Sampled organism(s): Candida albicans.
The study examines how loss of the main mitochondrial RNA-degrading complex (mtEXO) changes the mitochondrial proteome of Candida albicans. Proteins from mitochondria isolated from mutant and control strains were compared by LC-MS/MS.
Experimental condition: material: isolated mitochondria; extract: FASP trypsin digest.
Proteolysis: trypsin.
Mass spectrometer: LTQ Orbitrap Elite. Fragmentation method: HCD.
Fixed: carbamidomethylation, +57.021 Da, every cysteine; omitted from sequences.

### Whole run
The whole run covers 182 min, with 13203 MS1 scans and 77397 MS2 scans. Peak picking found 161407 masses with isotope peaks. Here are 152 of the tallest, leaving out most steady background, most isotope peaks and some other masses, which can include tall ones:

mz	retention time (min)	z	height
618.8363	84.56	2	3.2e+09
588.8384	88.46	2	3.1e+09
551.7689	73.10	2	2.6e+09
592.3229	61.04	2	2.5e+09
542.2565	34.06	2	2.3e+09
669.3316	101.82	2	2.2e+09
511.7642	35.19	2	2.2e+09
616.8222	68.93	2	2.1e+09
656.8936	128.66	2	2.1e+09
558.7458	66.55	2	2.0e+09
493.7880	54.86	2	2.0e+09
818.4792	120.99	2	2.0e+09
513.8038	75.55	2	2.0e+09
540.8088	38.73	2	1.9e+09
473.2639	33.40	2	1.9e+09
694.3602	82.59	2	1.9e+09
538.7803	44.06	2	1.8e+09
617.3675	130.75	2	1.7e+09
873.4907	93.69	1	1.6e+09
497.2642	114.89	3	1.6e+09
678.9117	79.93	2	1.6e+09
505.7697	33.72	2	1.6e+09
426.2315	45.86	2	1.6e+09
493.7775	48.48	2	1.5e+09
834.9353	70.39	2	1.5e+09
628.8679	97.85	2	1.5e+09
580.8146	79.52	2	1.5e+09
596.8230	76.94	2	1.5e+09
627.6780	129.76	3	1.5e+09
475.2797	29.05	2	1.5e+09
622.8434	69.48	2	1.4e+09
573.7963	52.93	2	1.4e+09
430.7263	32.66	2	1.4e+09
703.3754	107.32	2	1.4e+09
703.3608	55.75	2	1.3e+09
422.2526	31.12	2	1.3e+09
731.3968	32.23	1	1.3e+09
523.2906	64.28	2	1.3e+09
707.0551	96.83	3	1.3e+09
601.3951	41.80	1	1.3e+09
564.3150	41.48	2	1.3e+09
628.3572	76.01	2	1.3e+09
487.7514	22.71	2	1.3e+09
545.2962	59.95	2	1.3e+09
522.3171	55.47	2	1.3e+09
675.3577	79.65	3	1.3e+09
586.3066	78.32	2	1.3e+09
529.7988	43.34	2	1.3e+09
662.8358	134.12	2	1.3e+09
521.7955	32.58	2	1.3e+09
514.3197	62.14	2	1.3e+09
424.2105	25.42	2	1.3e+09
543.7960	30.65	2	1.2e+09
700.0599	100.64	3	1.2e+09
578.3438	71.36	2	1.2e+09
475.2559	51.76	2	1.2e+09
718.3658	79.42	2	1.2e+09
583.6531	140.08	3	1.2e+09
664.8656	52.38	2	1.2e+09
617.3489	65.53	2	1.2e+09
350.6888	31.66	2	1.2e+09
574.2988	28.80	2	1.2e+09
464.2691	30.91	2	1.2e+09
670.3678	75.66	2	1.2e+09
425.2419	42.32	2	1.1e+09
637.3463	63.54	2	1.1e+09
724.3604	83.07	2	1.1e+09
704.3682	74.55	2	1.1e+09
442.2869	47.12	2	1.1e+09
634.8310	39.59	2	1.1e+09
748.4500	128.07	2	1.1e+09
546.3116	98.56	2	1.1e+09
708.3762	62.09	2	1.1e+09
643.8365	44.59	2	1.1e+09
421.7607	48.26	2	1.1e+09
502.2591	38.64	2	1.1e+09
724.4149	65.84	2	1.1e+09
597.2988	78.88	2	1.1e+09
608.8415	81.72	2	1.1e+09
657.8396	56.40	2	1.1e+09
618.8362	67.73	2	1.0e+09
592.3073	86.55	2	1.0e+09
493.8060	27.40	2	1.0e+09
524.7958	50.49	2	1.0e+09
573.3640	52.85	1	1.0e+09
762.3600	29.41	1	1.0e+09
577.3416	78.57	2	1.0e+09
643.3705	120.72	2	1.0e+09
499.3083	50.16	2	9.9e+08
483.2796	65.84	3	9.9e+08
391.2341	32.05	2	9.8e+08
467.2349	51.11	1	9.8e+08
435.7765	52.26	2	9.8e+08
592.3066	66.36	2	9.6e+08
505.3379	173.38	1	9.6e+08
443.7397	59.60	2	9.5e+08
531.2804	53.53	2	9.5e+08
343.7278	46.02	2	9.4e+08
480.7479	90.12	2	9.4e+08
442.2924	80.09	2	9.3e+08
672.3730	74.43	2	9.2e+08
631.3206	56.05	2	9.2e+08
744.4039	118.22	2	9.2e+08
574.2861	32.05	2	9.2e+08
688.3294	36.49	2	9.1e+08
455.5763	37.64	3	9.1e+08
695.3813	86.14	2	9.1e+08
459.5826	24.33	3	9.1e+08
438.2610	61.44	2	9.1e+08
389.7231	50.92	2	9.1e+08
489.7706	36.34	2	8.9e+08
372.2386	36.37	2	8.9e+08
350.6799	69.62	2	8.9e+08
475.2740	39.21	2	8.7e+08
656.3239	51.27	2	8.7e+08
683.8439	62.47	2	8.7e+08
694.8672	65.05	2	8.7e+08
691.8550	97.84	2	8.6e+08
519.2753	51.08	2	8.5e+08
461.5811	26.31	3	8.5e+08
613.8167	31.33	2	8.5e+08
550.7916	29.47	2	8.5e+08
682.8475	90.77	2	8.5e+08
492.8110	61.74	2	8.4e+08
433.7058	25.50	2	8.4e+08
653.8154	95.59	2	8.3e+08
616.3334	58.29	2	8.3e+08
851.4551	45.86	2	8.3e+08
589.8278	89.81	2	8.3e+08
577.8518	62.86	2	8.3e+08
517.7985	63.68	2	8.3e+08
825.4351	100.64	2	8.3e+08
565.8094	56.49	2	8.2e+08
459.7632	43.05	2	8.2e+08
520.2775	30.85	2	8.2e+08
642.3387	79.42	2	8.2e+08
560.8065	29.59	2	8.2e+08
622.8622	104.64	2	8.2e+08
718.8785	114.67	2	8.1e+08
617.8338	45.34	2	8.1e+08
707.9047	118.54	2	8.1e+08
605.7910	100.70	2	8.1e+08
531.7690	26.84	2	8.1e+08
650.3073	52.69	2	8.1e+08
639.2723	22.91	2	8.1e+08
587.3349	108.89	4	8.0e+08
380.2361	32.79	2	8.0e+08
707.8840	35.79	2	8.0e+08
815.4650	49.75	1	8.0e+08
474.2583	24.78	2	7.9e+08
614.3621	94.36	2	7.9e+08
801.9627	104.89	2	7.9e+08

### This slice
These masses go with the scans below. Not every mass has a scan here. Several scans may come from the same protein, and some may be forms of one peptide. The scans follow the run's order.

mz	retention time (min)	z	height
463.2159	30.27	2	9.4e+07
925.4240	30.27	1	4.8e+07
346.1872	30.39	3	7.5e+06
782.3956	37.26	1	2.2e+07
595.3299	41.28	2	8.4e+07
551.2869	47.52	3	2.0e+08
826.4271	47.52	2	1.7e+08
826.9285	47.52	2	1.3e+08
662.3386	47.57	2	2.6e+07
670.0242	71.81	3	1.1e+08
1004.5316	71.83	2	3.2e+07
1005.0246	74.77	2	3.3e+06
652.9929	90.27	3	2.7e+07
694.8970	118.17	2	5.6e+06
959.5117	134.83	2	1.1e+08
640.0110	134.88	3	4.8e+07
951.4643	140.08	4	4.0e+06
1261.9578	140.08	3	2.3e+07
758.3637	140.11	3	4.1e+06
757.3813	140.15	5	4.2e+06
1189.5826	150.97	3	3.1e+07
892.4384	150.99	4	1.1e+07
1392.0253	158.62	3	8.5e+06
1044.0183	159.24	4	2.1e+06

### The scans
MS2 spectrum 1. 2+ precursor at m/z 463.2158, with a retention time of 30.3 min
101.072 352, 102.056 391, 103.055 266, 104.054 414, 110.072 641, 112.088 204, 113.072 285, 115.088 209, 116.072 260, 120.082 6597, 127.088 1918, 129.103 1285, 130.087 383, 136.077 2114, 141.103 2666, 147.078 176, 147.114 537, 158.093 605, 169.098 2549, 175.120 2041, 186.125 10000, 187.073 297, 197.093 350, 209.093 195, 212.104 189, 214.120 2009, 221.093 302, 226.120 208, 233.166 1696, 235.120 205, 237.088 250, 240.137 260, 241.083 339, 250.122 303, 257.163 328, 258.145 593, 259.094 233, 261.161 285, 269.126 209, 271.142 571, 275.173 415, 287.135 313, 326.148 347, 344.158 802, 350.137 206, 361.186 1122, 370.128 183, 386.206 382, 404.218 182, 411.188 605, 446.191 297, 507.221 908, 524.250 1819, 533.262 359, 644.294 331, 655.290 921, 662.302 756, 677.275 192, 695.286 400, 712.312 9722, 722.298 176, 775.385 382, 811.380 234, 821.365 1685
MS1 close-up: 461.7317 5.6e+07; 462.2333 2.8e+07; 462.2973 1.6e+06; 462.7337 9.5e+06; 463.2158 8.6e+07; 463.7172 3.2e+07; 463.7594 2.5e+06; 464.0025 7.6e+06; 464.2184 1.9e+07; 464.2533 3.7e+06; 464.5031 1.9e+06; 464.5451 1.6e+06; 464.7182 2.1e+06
Annotation: 175.120 [y1 +R], 361.186 [y3 +GE], 524.250 [y4 +Y], 655.290 [y5 +M], 712.312 [y6 +G], 811.380 [y7 +V], 214.120 [b2 +NV], 271.142 [b3 +G], 158.093 [y1-NH3], 287.135 [y2-NH3], 344.158 [y3-NH3], 507.221 [y4-NH3], 695.286 [y6-NH3], 197.093 [b2-NH3], 186.125 [a2], 187.073 [int GE], 221.093 [int YG], 350.137 [int YGE], 102.056 [imm(E)], 104.054 [imm(M)], 112.088 [imm(R-NH3)], 136.077 [imm(Y)]
Plausible peptides:
* NVGMYGER	99%

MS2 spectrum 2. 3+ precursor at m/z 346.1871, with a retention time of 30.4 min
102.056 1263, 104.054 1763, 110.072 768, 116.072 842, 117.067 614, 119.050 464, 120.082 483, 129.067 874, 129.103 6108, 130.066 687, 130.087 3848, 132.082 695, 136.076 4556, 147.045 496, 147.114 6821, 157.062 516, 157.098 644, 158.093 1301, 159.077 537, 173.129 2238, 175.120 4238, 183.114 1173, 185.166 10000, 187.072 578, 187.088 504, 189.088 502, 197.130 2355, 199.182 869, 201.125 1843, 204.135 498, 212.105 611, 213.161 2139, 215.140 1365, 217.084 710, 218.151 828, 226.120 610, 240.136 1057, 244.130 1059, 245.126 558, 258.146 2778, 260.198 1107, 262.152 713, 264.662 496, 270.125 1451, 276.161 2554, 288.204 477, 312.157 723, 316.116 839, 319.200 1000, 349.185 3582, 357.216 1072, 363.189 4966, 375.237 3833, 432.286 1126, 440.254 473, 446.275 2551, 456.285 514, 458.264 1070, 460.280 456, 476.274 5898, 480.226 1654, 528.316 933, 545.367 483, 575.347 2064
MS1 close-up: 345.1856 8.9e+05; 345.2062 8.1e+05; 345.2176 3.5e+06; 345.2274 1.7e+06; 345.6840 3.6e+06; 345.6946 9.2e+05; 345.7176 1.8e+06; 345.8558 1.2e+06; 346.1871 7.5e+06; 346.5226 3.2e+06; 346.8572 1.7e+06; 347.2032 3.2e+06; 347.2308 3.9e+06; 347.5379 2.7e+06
Annotation: 175.120 [y1 +R], 262.152 [y2 +S], 349.185 [y3 +S], 480.226 [y4 +M], 244.130 [b2 +KD], 357.216 [b3 +L], 456.285 [b4 +V], 158.093 [y1-NH3], 245.126 [y2-NH3], 226.120 [b2-H2O], 104.054 [imm(M)]
Plausible peptides:
* KDLVTMSSR	99%

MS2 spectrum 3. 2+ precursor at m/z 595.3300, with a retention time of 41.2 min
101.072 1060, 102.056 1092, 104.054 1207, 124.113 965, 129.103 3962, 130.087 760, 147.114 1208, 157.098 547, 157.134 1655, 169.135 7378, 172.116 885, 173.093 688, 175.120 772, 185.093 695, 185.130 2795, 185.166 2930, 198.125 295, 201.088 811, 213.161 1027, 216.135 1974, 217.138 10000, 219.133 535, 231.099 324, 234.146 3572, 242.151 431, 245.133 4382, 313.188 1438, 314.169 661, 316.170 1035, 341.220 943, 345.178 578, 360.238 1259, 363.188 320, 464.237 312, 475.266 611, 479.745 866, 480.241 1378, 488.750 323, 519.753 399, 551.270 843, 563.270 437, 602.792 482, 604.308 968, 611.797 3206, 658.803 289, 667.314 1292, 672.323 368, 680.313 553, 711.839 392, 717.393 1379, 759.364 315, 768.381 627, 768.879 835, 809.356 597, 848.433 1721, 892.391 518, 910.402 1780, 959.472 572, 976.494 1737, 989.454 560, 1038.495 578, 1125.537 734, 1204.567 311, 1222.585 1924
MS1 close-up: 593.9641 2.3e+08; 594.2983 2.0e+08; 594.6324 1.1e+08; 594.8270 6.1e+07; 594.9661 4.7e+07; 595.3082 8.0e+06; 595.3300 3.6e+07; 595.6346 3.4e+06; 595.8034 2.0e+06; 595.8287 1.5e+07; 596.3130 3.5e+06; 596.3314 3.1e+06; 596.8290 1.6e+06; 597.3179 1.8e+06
Annotation: none
Plausible peptides: none found
Seems to contain ions of: VIQMLEDGKR/2 at m/z 594.83, with 175.120 [y1], 213.161 [b2], 341.220 [b3], 360.238 [y3], 475.266 [y4], 604.308 [y5], 717.393 [y6], 848.433 [y7], 976.494 [y8]

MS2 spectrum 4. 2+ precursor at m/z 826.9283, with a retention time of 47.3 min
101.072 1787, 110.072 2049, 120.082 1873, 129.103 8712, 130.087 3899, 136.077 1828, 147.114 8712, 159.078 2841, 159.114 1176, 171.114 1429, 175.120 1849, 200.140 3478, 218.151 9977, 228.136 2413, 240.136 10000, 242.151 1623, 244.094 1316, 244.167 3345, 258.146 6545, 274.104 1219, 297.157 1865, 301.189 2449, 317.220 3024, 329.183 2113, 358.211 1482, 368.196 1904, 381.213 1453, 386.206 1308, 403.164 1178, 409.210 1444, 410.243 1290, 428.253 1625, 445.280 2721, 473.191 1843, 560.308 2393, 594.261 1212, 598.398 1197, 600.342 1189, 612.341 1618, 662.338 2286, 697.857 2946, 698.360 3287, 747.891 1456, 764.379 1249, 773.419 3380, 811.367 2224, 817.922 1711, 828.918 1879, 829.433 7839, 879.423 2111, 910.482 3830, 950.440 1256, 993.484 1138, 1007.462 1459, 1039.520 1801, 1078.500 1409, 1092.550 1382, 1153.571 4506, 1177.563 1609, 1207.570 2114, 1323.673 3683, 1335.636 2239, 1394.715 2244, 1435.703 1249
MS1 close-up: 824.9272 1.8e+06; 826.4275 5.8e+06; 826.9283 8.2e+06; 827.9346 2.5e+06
Annotation: 147.114 [y1 +K], 218.151 [y2 +A], 317.220 [y3 +V], 445.280 [y4 +Q], 560.308 [y5 +D], 773.419 [y7 +NV], 910.482 [y8 +H], 1039.520 [y9 +E], 1153.571 [y10 +N], 1323.673 [y12 +GL], 662.338 [y12^2+], 1394.715 [y13 +A], 697.857 [y13^2+], 159.078 [b2 +AS], 258.146 [b3 +V], 329.183 [b4 +A], 386.206 [b5 +G], 993.484 [b10], 1092.550 [b11 +V], 1207.570 [b12 +D], 1335.636 [b13 +Q], 129.103 [y1-H2O], 130.087 [y1-NH3], 200.140 [y2-H2O], 428.253 [y4-NH3], 240.136 [b3-H2O], 368.196 [b5-H2O], 301.189 [a4], 358.211 [a5], 817.922 [precursor-NH3^2+], 171.114 [int VA], 228.136 [int LN], 242.151 [int AGL], 244.094 [int NE], 101.072 [imm(Q)], 110.072 [imm(H)], 698.360 [y13^2+ isotope]
Plausible peptides:
* ASVAGLNEHNVDQVAK picked at isotope +1	99%

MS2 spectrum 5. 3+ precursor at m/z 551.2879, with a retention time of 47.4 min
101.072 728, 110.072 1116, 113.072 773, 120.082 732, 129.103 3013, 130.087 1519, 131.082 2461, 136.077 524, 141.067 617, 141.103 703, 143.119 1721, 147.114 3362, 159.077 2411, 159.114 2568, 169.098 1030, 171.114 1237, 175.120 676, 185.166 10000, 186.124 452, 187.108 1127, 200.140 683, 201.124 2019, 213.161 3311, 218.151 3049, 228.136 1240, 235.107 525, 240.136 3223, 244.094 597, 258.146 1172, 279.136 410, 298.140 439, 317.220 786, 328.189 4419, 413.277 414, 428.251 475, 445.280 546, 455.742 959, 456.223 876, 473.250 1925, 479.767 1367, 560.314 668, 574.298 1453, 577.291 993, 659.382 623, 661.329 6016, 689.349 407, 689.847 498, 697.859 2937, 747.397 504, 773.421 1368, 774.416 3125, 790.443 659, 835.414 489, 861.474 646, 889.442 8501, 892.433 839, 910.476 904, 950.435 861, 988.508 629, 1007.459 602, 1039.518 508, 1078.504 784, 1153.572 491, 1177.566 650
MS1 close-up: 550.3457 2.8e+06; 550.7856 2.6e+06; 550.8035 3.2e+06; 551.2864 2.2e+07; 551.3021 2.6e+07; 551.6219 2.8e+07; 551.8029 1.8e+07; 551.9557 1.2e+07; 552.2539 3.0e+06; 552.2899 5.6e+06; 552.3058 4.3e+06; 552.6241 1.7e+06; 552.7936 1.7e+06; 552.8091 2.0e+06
Annotation: 147.114 [y1 +K], 218.151 [y2 +A], 317.220 [y3 +V], 159.114 [y3^2+], 445.280 [y4 +Q], 659.382 [y6 +VD], 773.421 [y7 +N], 910.476 [y8 +H], 455.742 [y8^2+], 1039.518 [y9 +E], 1153.572 [y10 +N], 577.291 [y10^2+], 697.859 [y13^2+ +AGL], 747.397 [y14^2+ +V], 159.077 [b2 +AS], 258.146 [b3 +V], 129.103 [y1-H2O], 130.087 [y1-NH3], 200.140 [y2-H2O], 201.124 [y2-NH3], 428.251 [y4-NH3], 689.349 [y13-NH3^2+], 141.067 [b2-H2O], 240.136 [b3-H2O], 131.082 [a2], 228.136 [int VAG], 101.072 [imm(Q)], 110.072 [imm(H)], 689.847 [y13-NH3^2+ isotope]
Plausible peptides:
* ASVAGLNEHNVDQVAK	99%
Looks chimeric with: LVDISTPNSR/2 at m/z 551.30, with 175.120 [y1], 213.161 [b2], 328.189 [b3], 473.250 [y4], 574.298 [y5], 661.329 [y6], 774.416 [y7], 889.442 [y8], 988.508 [y9]

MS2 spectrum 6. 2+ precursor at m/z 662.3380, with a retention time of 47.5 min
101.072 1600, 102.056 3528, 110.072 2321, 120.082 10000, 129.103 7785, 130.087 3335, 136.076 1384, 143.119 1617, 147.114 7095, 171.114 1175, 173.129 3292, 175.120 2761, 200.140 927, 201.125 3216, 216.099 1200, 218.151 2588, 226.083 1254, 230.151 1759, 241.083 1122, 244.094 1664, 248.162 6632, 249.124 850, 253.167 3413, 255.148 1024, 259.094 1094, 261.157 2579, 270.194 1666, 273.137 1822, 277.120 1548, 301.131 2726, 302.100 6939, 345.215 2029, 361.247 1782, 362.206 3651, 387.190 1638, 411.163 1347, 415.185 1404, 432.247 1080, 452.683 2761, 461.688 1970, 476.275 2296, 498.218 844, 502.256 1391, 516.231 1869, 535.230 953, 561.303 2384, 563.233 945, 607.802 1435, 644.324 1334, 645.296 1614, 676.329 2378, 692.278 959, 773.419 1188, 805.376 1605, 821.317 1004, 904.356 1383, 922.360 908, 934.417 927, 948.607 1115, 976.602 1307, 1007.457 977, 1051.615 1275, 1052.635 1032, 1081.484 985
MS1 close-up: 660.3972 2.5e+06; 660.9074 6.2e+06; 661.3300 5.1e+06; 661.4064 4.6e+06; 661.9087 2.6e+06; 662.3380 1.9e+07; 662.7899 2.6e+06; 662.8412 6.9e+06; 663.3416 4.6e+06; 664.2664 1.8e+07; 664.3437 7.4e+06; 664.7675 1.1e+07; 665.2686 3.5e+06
Against scan 5, this peptide measures about 328.18 Da lighter. The peaks in common include that scan's y1, y2 and y7.
Annotation: 147.114 [y1 +K], 218.151 [y2 +A], 773.419 [y7], 171.114 [b2 +GL], 1007.457 [b9], 129.103 [y1-H2O], 130.087 [y1-NH3], 200.140 [y2-H2O], 201.125 [y2-NH3], 143.119 [a2], 101.072 [imm(Q)], 102.056 [imm(E)], 110.072 [imm(H)]
Plausible peptides:
* GLNEHNVDQVAK	75%

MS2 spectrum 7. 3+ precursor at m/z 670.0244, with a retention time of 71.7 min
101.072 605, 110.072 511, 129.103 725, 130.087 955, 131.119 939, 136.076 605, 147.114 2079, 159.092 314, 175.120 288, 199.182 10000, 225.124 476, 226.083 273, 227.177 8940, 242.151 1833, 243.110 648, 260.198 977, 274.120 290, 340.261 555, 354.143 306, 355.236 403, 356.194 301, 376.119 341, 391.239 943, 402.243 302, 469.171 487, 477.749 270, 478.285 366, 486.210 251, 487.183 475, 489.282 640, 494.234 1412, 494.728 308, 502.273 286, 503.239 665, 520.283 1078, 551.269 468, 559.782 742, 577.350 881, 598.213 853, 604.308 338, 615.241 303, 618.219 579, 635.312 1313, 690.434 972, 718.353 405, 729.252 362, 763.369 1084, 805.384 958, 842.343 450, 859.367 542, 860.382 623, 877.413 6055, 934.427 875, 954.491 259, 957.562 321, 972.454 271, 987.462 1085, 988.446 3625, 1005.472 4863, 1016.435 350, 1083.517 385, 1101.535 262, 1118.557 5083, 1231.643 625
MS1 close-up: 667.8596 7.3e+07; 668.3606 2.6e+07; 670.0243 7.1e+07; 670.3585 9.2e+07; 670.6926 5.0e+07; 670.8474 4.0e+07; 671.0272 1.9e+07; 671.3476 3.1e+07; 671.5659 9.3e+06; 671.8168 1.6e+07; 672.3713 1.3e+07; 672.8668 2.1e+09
Annotation: 175.120 [y1 +R], 402.243 [y3 +LN], 489.282 [y4 +S], 604.308 [y5 +D], 718.353 [y6 +N], 805.384 [y7 +S], 934.427 [y8 +E], 478.285 [b5], 577.350 [b6 +V], 690.434 [b7 +I], 957.562 [b10-H2O], 129.103 [a2], 110.072 [imm(H)]
Plausible peptides:
* VGAIHVIPSTVESNDSLNR	90%

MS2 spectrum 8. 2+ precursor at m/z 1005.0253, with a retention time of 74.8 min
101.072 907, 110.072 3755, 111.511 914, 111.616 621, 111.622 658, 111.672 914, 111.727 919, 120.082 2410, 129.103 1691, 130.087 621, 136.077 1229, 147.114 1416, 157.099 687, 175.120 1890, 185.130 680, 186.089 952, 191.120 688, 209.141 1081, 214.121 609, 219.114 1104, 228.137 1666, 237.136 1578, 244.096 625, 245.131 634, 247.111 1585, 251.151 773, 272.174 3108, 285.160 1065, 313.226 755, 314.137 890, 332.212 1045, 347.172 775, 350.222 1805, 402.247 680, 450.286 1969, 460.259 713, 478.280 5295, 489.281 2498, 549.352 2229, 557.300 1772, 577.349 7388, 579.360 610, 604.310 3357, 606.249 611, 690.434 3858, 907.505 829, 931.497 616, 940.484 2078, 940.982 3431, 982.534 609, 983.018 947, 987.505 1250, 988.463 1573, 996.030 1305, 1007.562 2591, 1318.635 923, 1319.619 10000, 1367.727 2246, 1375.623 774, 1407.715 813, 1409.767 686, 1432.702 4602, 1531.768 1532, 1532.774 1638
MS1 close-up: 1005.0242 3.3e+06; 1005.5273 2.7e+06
Compared with scan 7, this peptide measures about 0.98 Da heavier. The peaks in common include scan 7's b5, b6, b7, y1, y3, y4 and y5.
Annotation: 175.120 [y1 +R], 402.247 [y3 +LN], 489.281 [y4 +S], 604.310 [y5 +D], 1319.619 [y12], 1432.702 [y13 +I], 1531.768 [y14 +V], 157.099 [b2 +VG], 228.137 [b3 +A], 478.280 [b5 +IH], 577.349 [b6 +V], 690.434 [b7 +I], 129.103 [a2], 450.286 [a5], 549.352 [a6], 996.030 [precursor-H2O^2+], 185.130 [int AI], 209.141 [int HV-CO], 237.136 [int HV], 251.151 [int IH], 350.222 [int IHV], 110.072 [imm(H)], 1532.774 [y14 isotope]
Plausible peptides:
* VGAIHVIPSTVESN[+0.9840]DSLNR	95%

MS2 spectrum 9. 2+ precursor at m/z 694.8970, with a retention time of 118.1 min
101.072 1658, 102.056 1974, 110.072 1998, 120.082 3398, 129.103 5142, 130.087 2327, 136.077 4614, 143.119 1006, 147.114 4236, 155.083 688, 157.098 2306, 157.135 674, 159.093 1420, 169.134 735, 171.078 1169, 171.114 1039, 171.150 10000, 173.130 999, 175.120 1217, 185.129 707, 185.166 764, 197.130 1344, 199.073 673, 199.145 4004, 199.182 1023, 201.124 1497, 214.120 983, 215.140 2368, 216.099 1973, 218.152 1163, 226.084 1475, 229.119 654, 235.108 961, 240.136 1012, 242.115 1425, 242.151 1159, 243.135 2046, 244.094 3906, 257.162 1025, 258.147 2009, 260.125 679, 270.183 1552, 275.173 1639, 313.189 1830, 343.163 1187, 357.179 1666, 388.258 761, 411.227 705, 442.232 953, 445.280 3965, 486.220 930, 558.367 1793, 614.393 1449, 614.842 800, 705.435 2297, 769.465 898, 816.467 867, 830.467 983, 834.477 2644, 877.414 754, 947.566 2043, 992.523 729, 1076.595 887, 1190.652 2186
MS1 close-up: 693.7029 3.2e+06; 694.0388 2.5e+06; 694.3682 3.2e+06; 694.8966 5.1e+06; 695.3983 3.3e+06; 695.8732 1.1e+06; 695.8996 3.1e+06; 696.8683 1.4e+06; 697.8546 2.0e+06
Annotation: 147.114 [y1 +K], 275.173 [y2 +Q], 388.258 [y3 +L], 445.280 [y4 +G], 558.367 [y5 +L], 705.435 [y6 +F], 834.477 [y7 +E], 947.566 [y8 +L], 1190.652 [y10 +NE], 199.145 [b2 +VV], 313.189 [b3 +N], 442.232 [b4 +E], 129.103 [y1-H2O], 130.087 [y1-NH3], 257.162 [y2-H2O], 258.147 [y2-NH3], 816.467 [y7-H2O], 171.150 [a2], 143.119 [int LG-CO], 171.114 [int LG], 214.120 [int VN], 215.140 [int EL-CO], 216.099 [int NE-CO], 226.084 [int NE-H2O], 242.151 [int LQ], 243.135 [int EL], 244.094 [int NE], 343.163 [int VNE], 357.179 [int NEL], 486.220 [int NELE], 101.072 [imm(Q)], 102.056 [imm(E)], 120.082 [imm(F)]
Plausible peptides:
* VVNELEFLGLQK	99%

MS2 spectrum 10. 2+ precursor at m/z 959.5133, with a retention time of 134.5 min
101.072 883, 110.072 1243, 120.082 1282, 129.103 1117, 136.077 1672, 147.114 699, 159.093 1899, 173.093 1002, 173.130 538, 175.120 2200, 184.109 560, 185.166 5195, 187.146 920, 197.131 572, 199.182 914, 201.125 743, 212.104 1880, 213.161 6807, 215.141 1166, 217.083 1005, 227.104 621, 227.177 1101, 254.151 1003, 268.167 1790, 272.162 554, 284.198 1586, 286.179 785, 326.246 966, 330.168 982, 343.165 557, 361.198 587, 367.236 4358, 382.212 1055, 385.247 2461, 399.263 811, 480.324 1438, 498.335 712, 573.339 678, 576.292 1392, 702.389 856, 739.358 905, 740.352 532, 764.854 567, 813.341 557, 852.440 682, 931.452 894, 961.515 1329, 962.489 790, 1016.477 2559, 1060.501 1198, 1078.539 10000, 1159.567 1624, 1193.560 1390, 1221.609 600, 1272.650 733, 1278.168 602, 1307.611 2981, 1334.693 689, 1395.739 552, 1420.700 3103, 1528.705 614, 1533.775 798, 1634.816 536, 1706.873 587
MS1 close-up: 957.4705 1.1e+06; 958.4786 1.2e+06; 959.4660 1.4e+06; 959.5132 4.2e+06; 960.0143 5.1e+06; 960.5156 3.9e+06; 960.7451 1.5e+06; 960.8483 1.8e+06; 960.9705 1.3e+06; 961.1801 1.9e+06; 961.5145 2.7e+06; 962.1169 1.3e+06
Annotation: 175.120 [y1 +R], 361.198 [y2 +W], 576.292 [y4 +SQ], 739.358 [y5 +Y], 852.440 [y6 +L], 1078.539 [y8 +PE], 1193.560 [y9 +D], 1307.611 [y10 +N], 1420.700 [y11 +L], 1533.775 [y12 +I], 1634.816 [y13 +T], 213.161 [b2 +IV], 284.198 [b3 +A], 385.247 [b4 +T], 498.335 [b5 +I], 367.236 [b4-H2O], 480.324 [b5-H2O], 185.166 [a2], 173.093 [int AT], 187.146 [int TI-CO], 197.131 [int TI-H2O], 199.182 [int IL-CO], 215.141 [int TI], 227.104 [int PE], 227.177 [int IL], 254.151 [int VAT-H2O], 268.167 [int ATI-H2O], 272.162 [int VAT], 286.179 [int ATI], 343.165 [int LND], 399.263 [int ATIL], 101.072 [imm(Q)], 136.077 [imm(Y)], 159.093 [imm(W)]
Plausible peptides:
* IVATILNDPELYSQWR	99%

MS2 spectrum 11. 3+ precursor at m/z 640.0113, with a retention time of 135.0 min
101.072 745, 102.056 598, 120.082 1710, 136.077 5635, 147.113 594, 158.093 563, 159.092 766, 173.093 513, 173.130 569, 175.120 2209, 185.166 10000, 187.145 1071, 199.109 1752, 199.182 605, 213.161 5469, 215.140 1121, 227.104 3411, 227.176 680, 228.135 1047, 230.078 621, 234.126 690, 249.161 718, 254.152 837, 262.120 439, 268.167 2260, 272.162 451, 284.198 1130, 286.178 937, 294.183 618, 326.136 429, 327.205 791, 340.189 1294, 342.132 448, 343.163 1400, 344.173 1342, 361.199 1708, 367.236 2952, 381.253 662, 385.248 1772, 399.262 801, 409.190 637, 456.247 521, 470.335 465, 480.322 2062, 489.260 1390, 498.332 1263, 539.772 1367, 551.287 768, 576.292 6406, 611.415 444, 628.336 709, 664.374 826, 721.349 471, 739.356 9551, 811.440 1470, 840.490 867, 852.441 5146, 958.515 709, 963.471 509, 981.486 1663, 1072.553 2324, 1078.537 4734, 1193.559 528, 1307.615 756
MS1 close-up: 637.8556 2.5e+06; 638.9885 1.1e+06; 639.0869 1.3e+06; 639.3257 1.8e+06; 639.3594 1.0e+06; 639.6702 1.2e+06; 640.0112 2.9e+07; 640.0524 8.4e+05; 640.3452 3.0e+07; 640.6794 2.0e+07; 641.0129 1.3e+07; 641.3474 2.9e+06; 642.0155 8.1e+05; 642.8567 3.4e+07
Same neutral mass as scan 10, at another charge. Recurring here: that scan's y1, y2, y4, y5, y6, y8, y9 and y10.
Annotation: 175.120 [y1 +R], 361.199 [y2 +W], 489.260 [y3 +Q], 576.292 [y4 +S], 739.356 [y5 +Y], 852.441 [y6 +L], 981.486 [y7 +E], 1078.537 [y8 +P], 539.772 [y8^2+], 1193.559 [y9 +D], 1307.615 [y10 +N], 213.161 [b2 +IV], 284.198 [b3 +A], 385.248 [b4 +T], 498.332 [b5 +I], 611.415 [b6 +L], 840.490 [b8 +ND], 158.093 [y1-NH3], 344.173 [y2-NH3], 721.349 [y5-H2O], 963.471 [y7-H2O], 367.236 [b4-H2O], 480.322 [b5-H2O], 185.166 [a2], 470.335 [a5], 173.093 [int AT], 187.145 [int TI-CO], 199.109 [int PE-CO], 199.182 [int IL-CO], 215.140 [int TI], 227.104 [int PE], 227.176 [int IL], 228.135 [int LN], 230.078 [int ND], 254.152 [int VAT-H2O], 268.167 [int ATI-H2O], 272.162 [int VAT], 286.178 [int ATI], 340.189 [int PEL], 342.132 [int DPE], 343.163 [int LND], 399.262 [int ATIL], 456.247 [int ILND], 101.072 [imm(Q)], 102.056 [imm(E)], 136.077 [imm(Y)], 159.092 [imm(W)]
Plausible peptides:
* IVATILNDPELYSQWR	99%

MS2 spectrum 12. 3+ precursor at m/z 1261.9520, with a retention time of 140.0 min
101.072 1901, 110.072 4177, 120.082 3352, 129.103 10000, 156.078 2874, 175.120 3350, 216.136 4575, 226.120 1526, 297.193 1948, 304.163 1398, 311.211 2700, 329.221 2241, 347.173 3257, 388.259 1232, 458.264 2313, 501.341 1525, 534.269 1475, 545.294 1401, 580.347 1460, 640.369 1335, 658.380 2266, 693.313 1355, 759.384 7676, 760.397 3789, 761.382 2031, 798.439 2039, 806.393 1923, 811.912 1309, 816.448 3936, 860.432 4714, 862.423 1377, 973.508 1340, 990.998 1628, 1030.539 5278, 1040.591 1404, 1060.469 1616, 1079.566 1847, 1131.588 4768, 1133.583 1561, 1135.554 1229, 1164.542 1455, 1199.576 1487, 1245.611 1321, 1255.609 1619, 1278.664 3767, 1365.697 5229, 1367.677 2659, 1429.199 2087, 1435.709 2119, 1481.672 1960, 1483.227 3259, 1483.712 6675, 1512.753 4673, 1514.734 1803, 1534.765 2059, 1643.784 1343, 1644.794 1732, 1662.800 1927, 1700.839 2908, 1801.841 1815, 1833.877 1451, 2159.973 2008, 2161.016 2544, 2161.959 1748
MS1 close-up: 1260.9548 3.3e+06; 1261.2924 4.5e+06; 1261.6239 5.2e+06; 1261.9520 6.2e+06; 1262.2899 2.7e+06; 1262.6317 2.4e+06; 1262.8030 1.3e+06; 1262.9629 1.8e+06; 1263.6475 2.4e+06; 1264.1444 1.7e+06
Annotation: 175.120 [y1 +R], 304.163 [y2 +E], 534.269 [y4 +MV], 759.384 [y6 +PQ], 860.432 [y7 +T], 973.508 [y8 +L], 1030.539 [y9 +G], 1131.588 [y10 +T], 1278.664 [y11 +F], 1365.697 [y12 +S], 1512.753 [y13 +F], 1643.784 [y14 +M], 1700.839 [y15 +G], 1801.841 [y16 +T], 2159.973 [y19 +TEQ], 1483.712 [y26^2+], 1662.800 [y30^2+], 216.136 [b2 +SK], 329.221 [b3 +L], 458.264 [b4 +E], 545.294 [b5 +S], 658.380 [b6 +L], 816.448 [b8 +GT], 811.912 [b15^2+], 862.423 [b16^2+ +T], 990.998 [b18^2+ +EQ], 1135.554 [b21^2+ +TGM], 311.211 [b3-H2O], 640.369 [b6-H2O], 798.439 [b8-H2O], 1255.609 [precursor-NH3^3+], 226.120 [int PQ], 101.072 [imm(Q)], 110.072 [imm(H)], 120.082 [imm(F)], 1644.794 [y14 isotope]
Plausible peptides:
* SKLESLGTPGTWN[+0.9840]HITEQTGMFSFTGLTPQMVER picked at isotope +2	85%

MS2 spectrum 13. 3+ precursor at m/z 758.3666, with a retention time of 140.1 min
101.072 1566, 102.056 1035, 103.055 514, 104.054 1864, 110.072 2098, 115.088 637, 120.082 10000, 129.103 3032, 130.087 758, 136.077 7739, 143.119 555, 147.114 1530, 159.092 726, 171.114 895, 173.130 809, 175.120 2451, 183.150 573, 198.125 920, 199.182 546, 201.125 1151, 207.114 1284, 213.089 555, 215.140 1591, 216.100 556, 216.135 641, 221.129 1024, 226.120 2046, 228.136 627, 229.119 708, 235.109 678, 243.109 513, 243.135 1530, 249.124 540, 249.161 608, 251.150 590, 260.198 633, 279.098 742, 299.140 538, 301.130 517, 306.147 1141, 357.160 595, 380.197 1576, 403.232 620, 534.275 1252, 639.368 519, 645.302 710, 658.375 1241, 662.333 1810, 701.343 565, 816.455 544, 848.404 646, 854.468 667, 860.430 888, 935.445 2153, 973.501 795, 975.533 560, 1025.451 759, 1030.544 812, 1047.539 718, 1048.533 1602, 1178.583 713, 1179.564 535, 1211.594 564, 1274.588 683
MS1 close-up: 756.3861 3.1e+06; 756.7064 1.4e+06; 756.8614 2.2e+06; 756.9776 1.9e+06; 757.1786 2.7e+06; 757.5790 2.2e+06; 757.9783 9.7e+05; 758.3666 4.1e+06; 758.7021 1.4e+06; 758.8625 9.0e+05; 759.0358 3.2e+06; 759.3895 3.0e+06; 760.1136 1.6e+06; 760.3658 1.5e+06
Annotation: 147.114 [y1 +K], 260.198 [y2 +L], 1047.539 [y8], 1178.583 [y9 +M], 216.100 [b2 +QS], 129.103 [y1-H2O], 130.087 [y1-NH3], 101.072 [a1], 102.056 [imm(E)], 104.054 [imm(M)], 110.072 [imm(H)], 120.082 [imm(F)], 136.077 [imm(Y)]
Plausible peptides:
* QSLETFNQFMEMNYHLLK	90%

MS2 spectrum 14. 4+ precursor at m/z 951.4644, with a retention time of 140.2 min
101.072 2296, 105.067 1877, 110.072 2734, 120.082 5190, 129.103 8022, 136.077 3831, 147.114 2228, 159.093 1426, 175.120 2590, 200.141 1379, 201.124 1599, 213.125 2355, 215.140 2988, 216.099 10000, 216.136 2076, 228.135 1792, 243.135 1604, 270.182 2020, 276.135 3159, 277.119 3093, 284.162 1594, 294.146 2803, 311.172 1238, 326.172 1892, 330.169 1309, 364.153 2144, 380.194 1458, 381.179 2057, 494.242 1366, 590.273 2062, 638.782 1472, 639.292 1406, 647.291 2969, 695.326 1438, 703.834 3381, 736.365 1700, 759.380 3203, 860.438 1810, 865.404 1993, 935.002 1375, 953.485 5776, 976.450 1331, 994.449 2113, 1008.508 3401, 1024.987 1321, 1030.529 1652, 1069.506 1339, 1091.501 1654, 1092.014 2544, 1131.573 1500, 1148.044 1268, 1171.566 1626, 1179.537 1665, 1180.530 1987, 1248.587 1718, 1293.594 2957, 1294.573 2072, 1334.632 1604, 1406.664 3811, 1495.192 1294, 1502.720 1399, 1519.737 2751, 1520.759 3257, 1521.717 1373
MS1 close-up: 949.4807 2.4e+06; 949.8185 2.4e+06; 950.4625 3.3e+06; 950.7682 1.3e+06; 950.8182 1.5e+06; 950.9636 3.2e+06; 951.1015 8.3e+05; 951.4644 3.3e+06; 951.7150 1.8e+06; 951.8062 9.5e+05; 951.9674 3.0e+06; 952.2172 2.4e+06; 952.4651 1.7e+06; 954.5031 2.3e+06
Annotation: 175.120 [y1 +R], 759.380 [y6], 380.194 [y6^2+], 860.438 [y7 +T], 1030.529 [y9 +GL], 1131.573 [y10 +T], 1091.501 [y19^2+], 1148.044 [y20^2+ +I], 216.136 [b2 +SK], 953.485 [b10-NH3], 1406.664 [b26-H2O^2+], 330.169 [int LES], 101.072 [imm(Q)], 110.072 [imm(H)], 120.082 [imm(F)], 159.093 [imm(W)]
Plausible peptides:
* SKLESLGTPGTWNHITEQTGMFSFTGLTPQMVER + a sodium ion in place of a proton (+21.982 Da) (site open)	40%

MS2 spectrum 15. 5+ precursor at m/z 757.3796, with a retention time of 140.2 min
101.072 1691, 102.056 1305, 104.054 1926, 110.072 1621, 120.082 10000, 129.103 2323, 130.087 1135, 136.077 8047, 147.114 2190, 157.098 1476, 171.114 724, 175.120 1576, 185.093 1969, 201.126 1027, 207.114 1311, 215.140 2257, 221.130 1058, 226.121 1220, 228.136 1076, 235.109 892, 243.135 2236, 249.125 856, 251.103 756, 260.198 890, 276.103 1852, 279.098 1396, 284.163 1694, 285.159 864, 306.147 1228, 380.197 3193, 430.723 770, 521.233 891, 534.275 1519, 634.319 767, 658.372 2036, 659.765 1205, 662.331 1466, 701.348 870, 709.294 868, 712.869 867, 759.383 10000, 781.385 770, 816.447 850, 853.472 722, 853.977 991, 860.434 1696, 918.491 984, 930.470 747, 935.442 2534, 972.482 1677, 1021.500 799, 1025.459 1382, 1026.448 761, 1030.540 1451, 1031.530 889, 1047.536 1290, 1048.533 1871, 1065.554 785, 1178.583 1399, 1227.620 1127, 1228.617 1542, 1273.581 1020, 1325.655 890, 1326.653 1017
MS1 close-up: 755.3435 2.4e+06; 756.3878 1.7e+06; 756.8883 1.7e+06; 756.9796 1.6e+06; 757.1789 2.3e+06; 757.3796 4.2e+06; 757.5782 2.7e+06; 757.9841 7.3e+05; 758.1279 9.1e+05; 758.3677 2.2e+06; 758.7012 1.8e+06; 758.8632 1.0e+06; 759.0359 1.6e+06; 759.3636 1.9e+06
Annotation: 175.120 [y1 +R], 534.275 [y4 +MVE], 662.331 [y5 +Q], 759.383 [y6 +P], 380.197 [y6^2+], 860.434 [y7 +T], 430.723 [y7^2+], 1030.540 [y9 +GL], 658.372 [b6], 816.447 [b8 +GT], 1325.655 [b24^2+], 306.147 [int FTG], 101.072 [imm(Q)], 102.056 [imm(E)], 104.054 [imm(M)], 110.072 [imm(H)], 120.082 [imm(F)]
Plausible peptides:
* SKLESLGTPGTWNHITEQTGMFSFTGLTPQMVER picked at isotope +2	85%

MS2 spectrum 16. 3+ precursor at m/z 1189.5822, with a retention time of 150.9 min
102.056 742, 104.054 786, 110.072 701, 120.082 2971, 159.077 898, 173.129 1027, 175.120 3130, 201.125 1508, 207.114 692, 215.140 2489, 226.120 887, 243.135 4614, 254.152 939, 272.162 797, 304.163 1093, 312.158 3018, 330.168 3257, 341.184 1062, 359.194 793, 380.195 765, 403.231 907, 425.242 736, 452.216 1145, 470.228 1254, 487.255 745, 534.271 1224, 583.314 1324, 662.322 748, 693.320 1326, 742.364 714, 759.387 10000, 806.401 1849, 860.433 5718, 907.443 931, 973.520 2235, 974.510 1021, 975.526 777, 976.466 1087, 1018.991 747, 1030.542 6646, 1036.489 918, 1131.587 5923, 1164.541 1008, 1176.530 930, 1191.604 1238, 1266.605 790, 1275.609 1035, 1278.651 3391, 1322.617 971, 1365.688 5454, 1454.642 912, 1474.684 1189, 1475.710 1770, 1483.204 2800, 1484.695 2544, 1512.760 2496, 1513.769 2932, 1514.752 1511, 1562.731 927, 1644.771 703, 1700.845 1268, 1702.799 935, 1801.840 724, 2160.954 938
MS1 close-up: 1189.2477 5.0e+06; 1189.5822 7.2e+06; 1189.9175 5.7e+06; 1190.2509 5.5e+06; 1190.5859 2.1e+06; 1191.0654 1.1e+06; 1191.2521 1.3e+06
Annotation: 175.120 [y1 +R], 304.163 [y2 +E], 403.231 [y3 +V], 534.271 [y4 +M], 662.322 [y5 +Q], 759.387 [y6 +P], 380.195 [y6^2+], 860.433 [y7 +T], 973.520 [y8 +L], 487.255 [y8^2+], 1030.542 [y9 +G], 1131.587 [y10 +T], 1278.651 [y11 +F], 1365.688 [y12 +S], 1512.760 [y13 +F], 1700.845 [y15 +GM], 1483.204 [y26^2+], 243.135 [b2 +LE], 330.168 [b3 +S], 742.364 [y6-NH3], 1474.684 [y26-NH3^2+], 312.158 [b3-H2O], 425.242 [b4-H2O], 583.314 [b6-H2O], 1275.609 [b12-H2O], 1018.991 [b19-NH3^2+], 215.140 [a2], 159.077 [int GT], 173.129 [int SL-CO], 201.125 [int SL], 226.120 [int PQ], 254.152 [int LGT-H2O], 272.162 [int LGT], 359.194 [int SLGT], 102.056 [imm(E)], 104.054 [imm(M)], 110.072 [imm(H)], 120.082 [imm(F)], 1513.769 [y13 isotope]
Plausible peptides:
* LESLGTPGTWNHITEQTGMFSFTGLTPQMVER picked at isotope +1	98%

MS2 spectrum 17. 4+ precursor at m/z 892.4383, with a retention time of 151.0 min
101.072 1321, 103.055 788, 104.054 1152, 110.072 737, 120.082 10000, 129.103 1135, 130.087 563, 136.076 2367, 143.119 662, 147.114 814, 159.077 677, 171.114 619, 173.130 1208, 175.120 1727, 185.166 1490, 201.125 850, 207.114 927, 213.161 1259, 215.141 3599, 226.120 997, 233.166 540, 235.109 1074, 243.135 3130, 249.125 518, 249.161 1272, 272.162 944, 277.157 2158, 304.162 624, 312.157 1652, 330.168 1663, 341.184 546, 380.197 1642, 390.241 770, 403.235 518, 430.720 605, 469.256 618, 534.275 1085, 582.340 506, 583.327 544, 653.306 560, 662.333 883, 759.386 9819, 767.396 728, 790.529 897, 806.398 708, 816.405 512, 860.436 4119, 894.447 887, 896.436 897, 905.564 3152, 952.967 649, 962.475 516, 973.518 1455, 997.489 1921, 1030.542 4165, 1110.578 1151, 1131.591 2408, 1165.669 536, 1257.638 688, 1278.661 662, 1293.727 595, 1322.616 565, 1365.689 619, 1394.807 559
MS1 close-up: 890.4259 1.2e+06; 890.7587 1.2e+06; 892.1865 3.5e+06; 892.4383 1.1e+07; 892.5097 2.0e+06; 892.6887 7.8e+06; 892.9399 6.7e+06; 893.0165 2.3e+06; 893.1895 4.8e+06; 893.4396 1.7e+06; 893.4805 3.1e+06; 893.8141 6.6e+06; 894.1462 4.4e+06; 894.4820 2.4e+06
Annotation: 175.120 [y1 +R], 304.162 [y2 +E], 403.235 [y3 +V], 534.275 [y4 +M], 662.333 [y5 +Q], 759.386 [y6 +P], 380.197 [y6^2+], 860.436 [y7 +T], 430.720 [y7^2+], 973.518 [y8 +L], 1030.542 [y9 +G], 1131.591 [y10 +T], 1278.661 [y11 +F], 1365.689 [y12 +S], 243.135 [b2 +LE], 330.168 [b3 +S], 312.157 [b3-H2O], 952.967 [b18-H2O^2+], 215.141 [a2], 143.119 [int LG-CO], 159.077 [int GT], 171.114 [int LG], 173.130 [int SL-CO], 201.125 [int SL], 207.114 [int FS-CO], 226.120 [int PQ], 235.109 [int FS], 249.125 [int FT], 272.162 [int LGT], 101.072 [imm(Q)], 104.054 [imm(M)], 110.072 [imm(H)], 120.082 [imm(F)]
Plausible peptides:
* LESLGTPGTWNHITEQTGMFSFTGLTPQMVER picked at isotope +1	85%

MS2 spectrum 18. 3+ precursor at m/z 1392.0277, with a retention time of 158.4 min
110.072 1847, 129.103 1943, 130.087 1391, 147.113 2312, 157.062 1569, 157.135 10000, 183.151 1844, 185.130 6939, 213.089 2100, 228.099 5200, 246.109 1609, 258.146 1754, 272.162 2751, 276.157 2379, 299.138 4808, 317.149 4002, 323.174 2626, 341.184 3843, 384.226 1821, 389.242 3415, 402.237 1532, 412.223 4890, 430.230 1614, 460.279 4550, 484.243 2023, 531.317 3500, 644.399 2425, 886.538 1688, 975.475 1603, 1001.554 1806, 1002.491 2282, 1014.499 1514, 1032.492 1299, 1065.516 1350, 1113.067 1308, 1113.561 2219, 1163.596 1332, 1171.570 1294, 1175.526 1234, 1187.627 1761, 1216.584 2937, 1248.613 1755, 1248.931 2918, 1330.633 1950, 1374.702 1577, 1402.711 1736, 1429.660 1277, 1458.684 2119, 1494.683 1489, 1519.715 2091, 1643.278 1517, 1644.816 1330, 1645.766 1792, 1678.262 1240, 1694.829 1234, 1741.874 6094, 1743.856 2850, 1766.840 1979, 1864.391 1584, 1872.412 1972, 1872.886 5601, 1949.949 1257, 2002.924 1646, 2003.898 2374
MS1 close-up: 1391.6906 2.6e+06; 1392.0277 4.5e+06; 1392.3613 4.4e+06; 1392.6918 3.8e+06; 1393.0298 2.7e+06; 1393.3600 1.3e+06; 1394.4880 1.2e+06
Annotation: 147.113 [y1 +K], 276.157 [y2 +E], 389.242 [y3 +L], 460.279 [y4 +A], 531.317 [y5 +A], 644.399 [y6 +L], 886.538 [y8 +EI], 1001.554 [y9 +D], 1187.627 [y10 +W], 1402.711 [y12 +SQ], 1644.816 [y14 +NQ], 1741.874 [y15 +P], 1113.067 [y20^2+], 1458.684 [y26^2+], 1694.829 [y30^2+], 1766.840 [y32^2+ +GS], 1872.886 [y34^2+ +PD], 1330.633 [y37^3+ +SSA], 185.130 [b2 +AI], 272.162 [b3 +S], 430.230 [b5 +SA], 1032.492 [b11], 1949.949 [b19], 975.475 [b19^2+], 129.103 [y1-H2O], 130.087 [y1-NH3], 258.146 [y2-H2O], 1864.391 [y34-NH3^2+], 341.184 [b4-H2O], 412.223 [b5-H2O], 1014.499 [b11-H2O], 1065.516 [b21-H2O^2+], 157.135 [a2], 402.237 [a5], 213.089 [int PD], 228.099 [int SSA-H2O], 246.109 [int SSA], 484.243 [int PTGLD], 110.072 [imm(H)], 1113.561 [y20^2+ isotope]
Plausible peptides:
* AISSAPDGSVFLLHACAHN[+0.9840]PTGLDPNQSQWDEILAALEK	75%
* AISSAPDGSVFLLHACAHNPTGLDPNQSQWDEILAALEK picked at isotope +1	5%
The 1 Da shift has two readings: isotope or deamidation.

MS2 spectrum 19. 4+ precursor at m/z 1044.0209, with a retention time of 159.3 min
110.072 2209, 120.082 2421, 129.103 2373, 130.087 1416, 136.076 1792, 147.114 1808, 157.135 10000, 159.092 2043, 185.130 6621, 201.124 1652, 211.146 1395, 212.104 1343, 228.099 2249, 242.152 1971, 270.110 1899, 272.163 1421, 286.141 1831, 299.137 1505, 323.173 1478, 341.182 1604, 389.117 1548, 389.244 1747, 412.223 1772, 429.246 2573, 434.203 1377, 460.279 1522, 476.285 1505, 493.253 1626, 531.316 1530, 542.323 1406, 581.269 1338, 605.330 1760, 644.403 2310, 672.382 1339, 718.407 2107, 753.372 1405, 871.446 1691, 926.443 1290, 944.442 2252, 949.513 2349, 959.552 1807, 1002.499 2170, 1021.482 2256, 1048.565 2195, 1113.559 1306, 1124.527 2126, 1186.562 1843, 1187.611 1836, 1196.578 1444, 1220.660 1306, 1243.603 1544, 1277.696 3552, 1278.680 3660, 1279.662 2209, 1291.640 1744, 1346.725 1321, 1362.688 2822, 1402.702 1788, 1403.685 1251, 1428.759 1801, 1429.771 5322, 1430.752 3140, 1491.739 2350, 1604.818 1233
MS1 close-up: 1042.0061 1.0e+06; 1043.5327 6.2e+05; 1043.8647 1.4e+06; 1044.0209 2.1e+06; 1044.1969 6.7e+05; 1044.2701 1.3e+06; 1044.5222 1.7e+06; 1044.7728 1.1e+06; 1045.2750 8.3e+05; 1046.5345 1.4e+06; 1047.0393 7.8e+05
Annotation: 147.114 [y1 +K], 389.244 [y3 +LE], 460.279 [y4 +A], 531.316 [y5 +A], 644.403 [y6 +L], 871.446 [y15^2+], 185.130 [b2 +AI], 272.163 [b3 +S], 129.103 [y1-H2O], 130.087 [y1-NH3], 341.182 [b4-H2O], 412.223 [b5-H2O], 157.135 [a2], 270.110 [int PDG], 286.141 [int GLD], 110.072 [imm(H)], 120.082 [imm(F)], 159.092 [imm(W)]
Plausible peptides:
* AISSAPDGSVFLLHACAHNPTGLDPNQSQWDEILAALEK	90%

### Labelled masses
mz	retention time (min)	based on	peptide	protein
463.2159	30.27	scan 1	NVGMYGER	AAT21
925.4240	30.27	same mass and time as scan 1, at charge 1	NVGMYGER	AAT21
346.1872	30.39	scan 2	KDLVTMSSR	AAT21
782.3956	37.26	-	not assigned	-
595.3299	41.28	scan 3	not assigned	-
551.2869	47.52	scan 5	ASVAGLNEHNVDQVAK	AAT21
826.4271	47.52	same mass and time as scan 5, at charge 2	ASVAGLNEHNVDQVAK	AAT21
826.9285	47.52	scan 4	ASVAGLNEHNVDQVAK picked at isotope +1	AAT21
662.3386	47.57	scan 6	GLNEHNVDQVAK (uncertain)	AAT21, if the peptide is right
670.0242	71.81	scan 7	VGAIHVIPSTVESNDSLNR	AAT21
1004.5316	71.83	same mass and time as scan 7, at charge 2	VGAIHVIPSTVESNDSLNR	AAT21
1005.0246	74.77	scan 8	VGAIHVIPSTVESN[+0.9840]DSLNR	AAT21
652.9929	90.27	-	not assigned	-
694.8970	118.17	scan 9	VVNELEFLGLQK	TRY3
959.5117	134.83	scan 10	IVATILNDPELYSQWR	AAT21
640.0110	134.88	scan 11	IVATILNDPELYSQWR	AAT21
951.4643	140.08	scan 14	SKLESLGTPGTWNHITEQTGMFSFTGLTPQMVER with a sodium ion in place of a proton (+21.982 Da); the site is not settled (only a guess)	AAT21, if the peptide is right
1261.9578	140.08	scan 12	SKLESLGTPGTWN[+0.9840]HITEQTGMFSFTGLTPQMVER picked at isotope +2	AAT21
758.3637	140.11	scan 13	QSLETFNQFMEMNYHLLK	TRY3
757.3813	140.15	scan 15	SKLESLGTPGTWNHITEQTGMFSFTGLTPQMVER picked at isotope +2	AAT21
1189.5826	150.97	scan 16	LESLGTPGTWNHITEQTGMFSFTGLTPQMVER picked at isotope +1	AAT21
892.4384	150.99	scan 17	LESLGTPGTWNHITEQTGMFSFTGLTPQMVER picked at isotope +1	AAT21
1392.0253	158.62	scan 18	AISSAPDGSVFLLHACAHN[+0.9840]PTGLDPNQSQWDEILAALEK (uncertain)	AAT21
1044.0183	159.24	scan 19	AISSAPDGSVFLLHACAHNPTGLDPNQSQWDEILAALEK	AAT21

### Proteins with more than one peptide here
- Scans 1, 2, 4, 5, 7, 8, 10, 11, 12, 15, 16, 17, 18 and 19: 8 peptides of Aspartate aminotransferase (AAT21, Q59N40). These scans cover residues 169-207, 255-281, 305-329, 339-372 and 387-402 of its 416 residues. Scans 6 and 14 may belong here too.
- Scans 9 and 13: 2 peptides of Transcriptional regulator of yeast form adherence 3 (TRY3, Q5A1M4). These scans cover residues 37-48 and 310-327 of its 494 residues.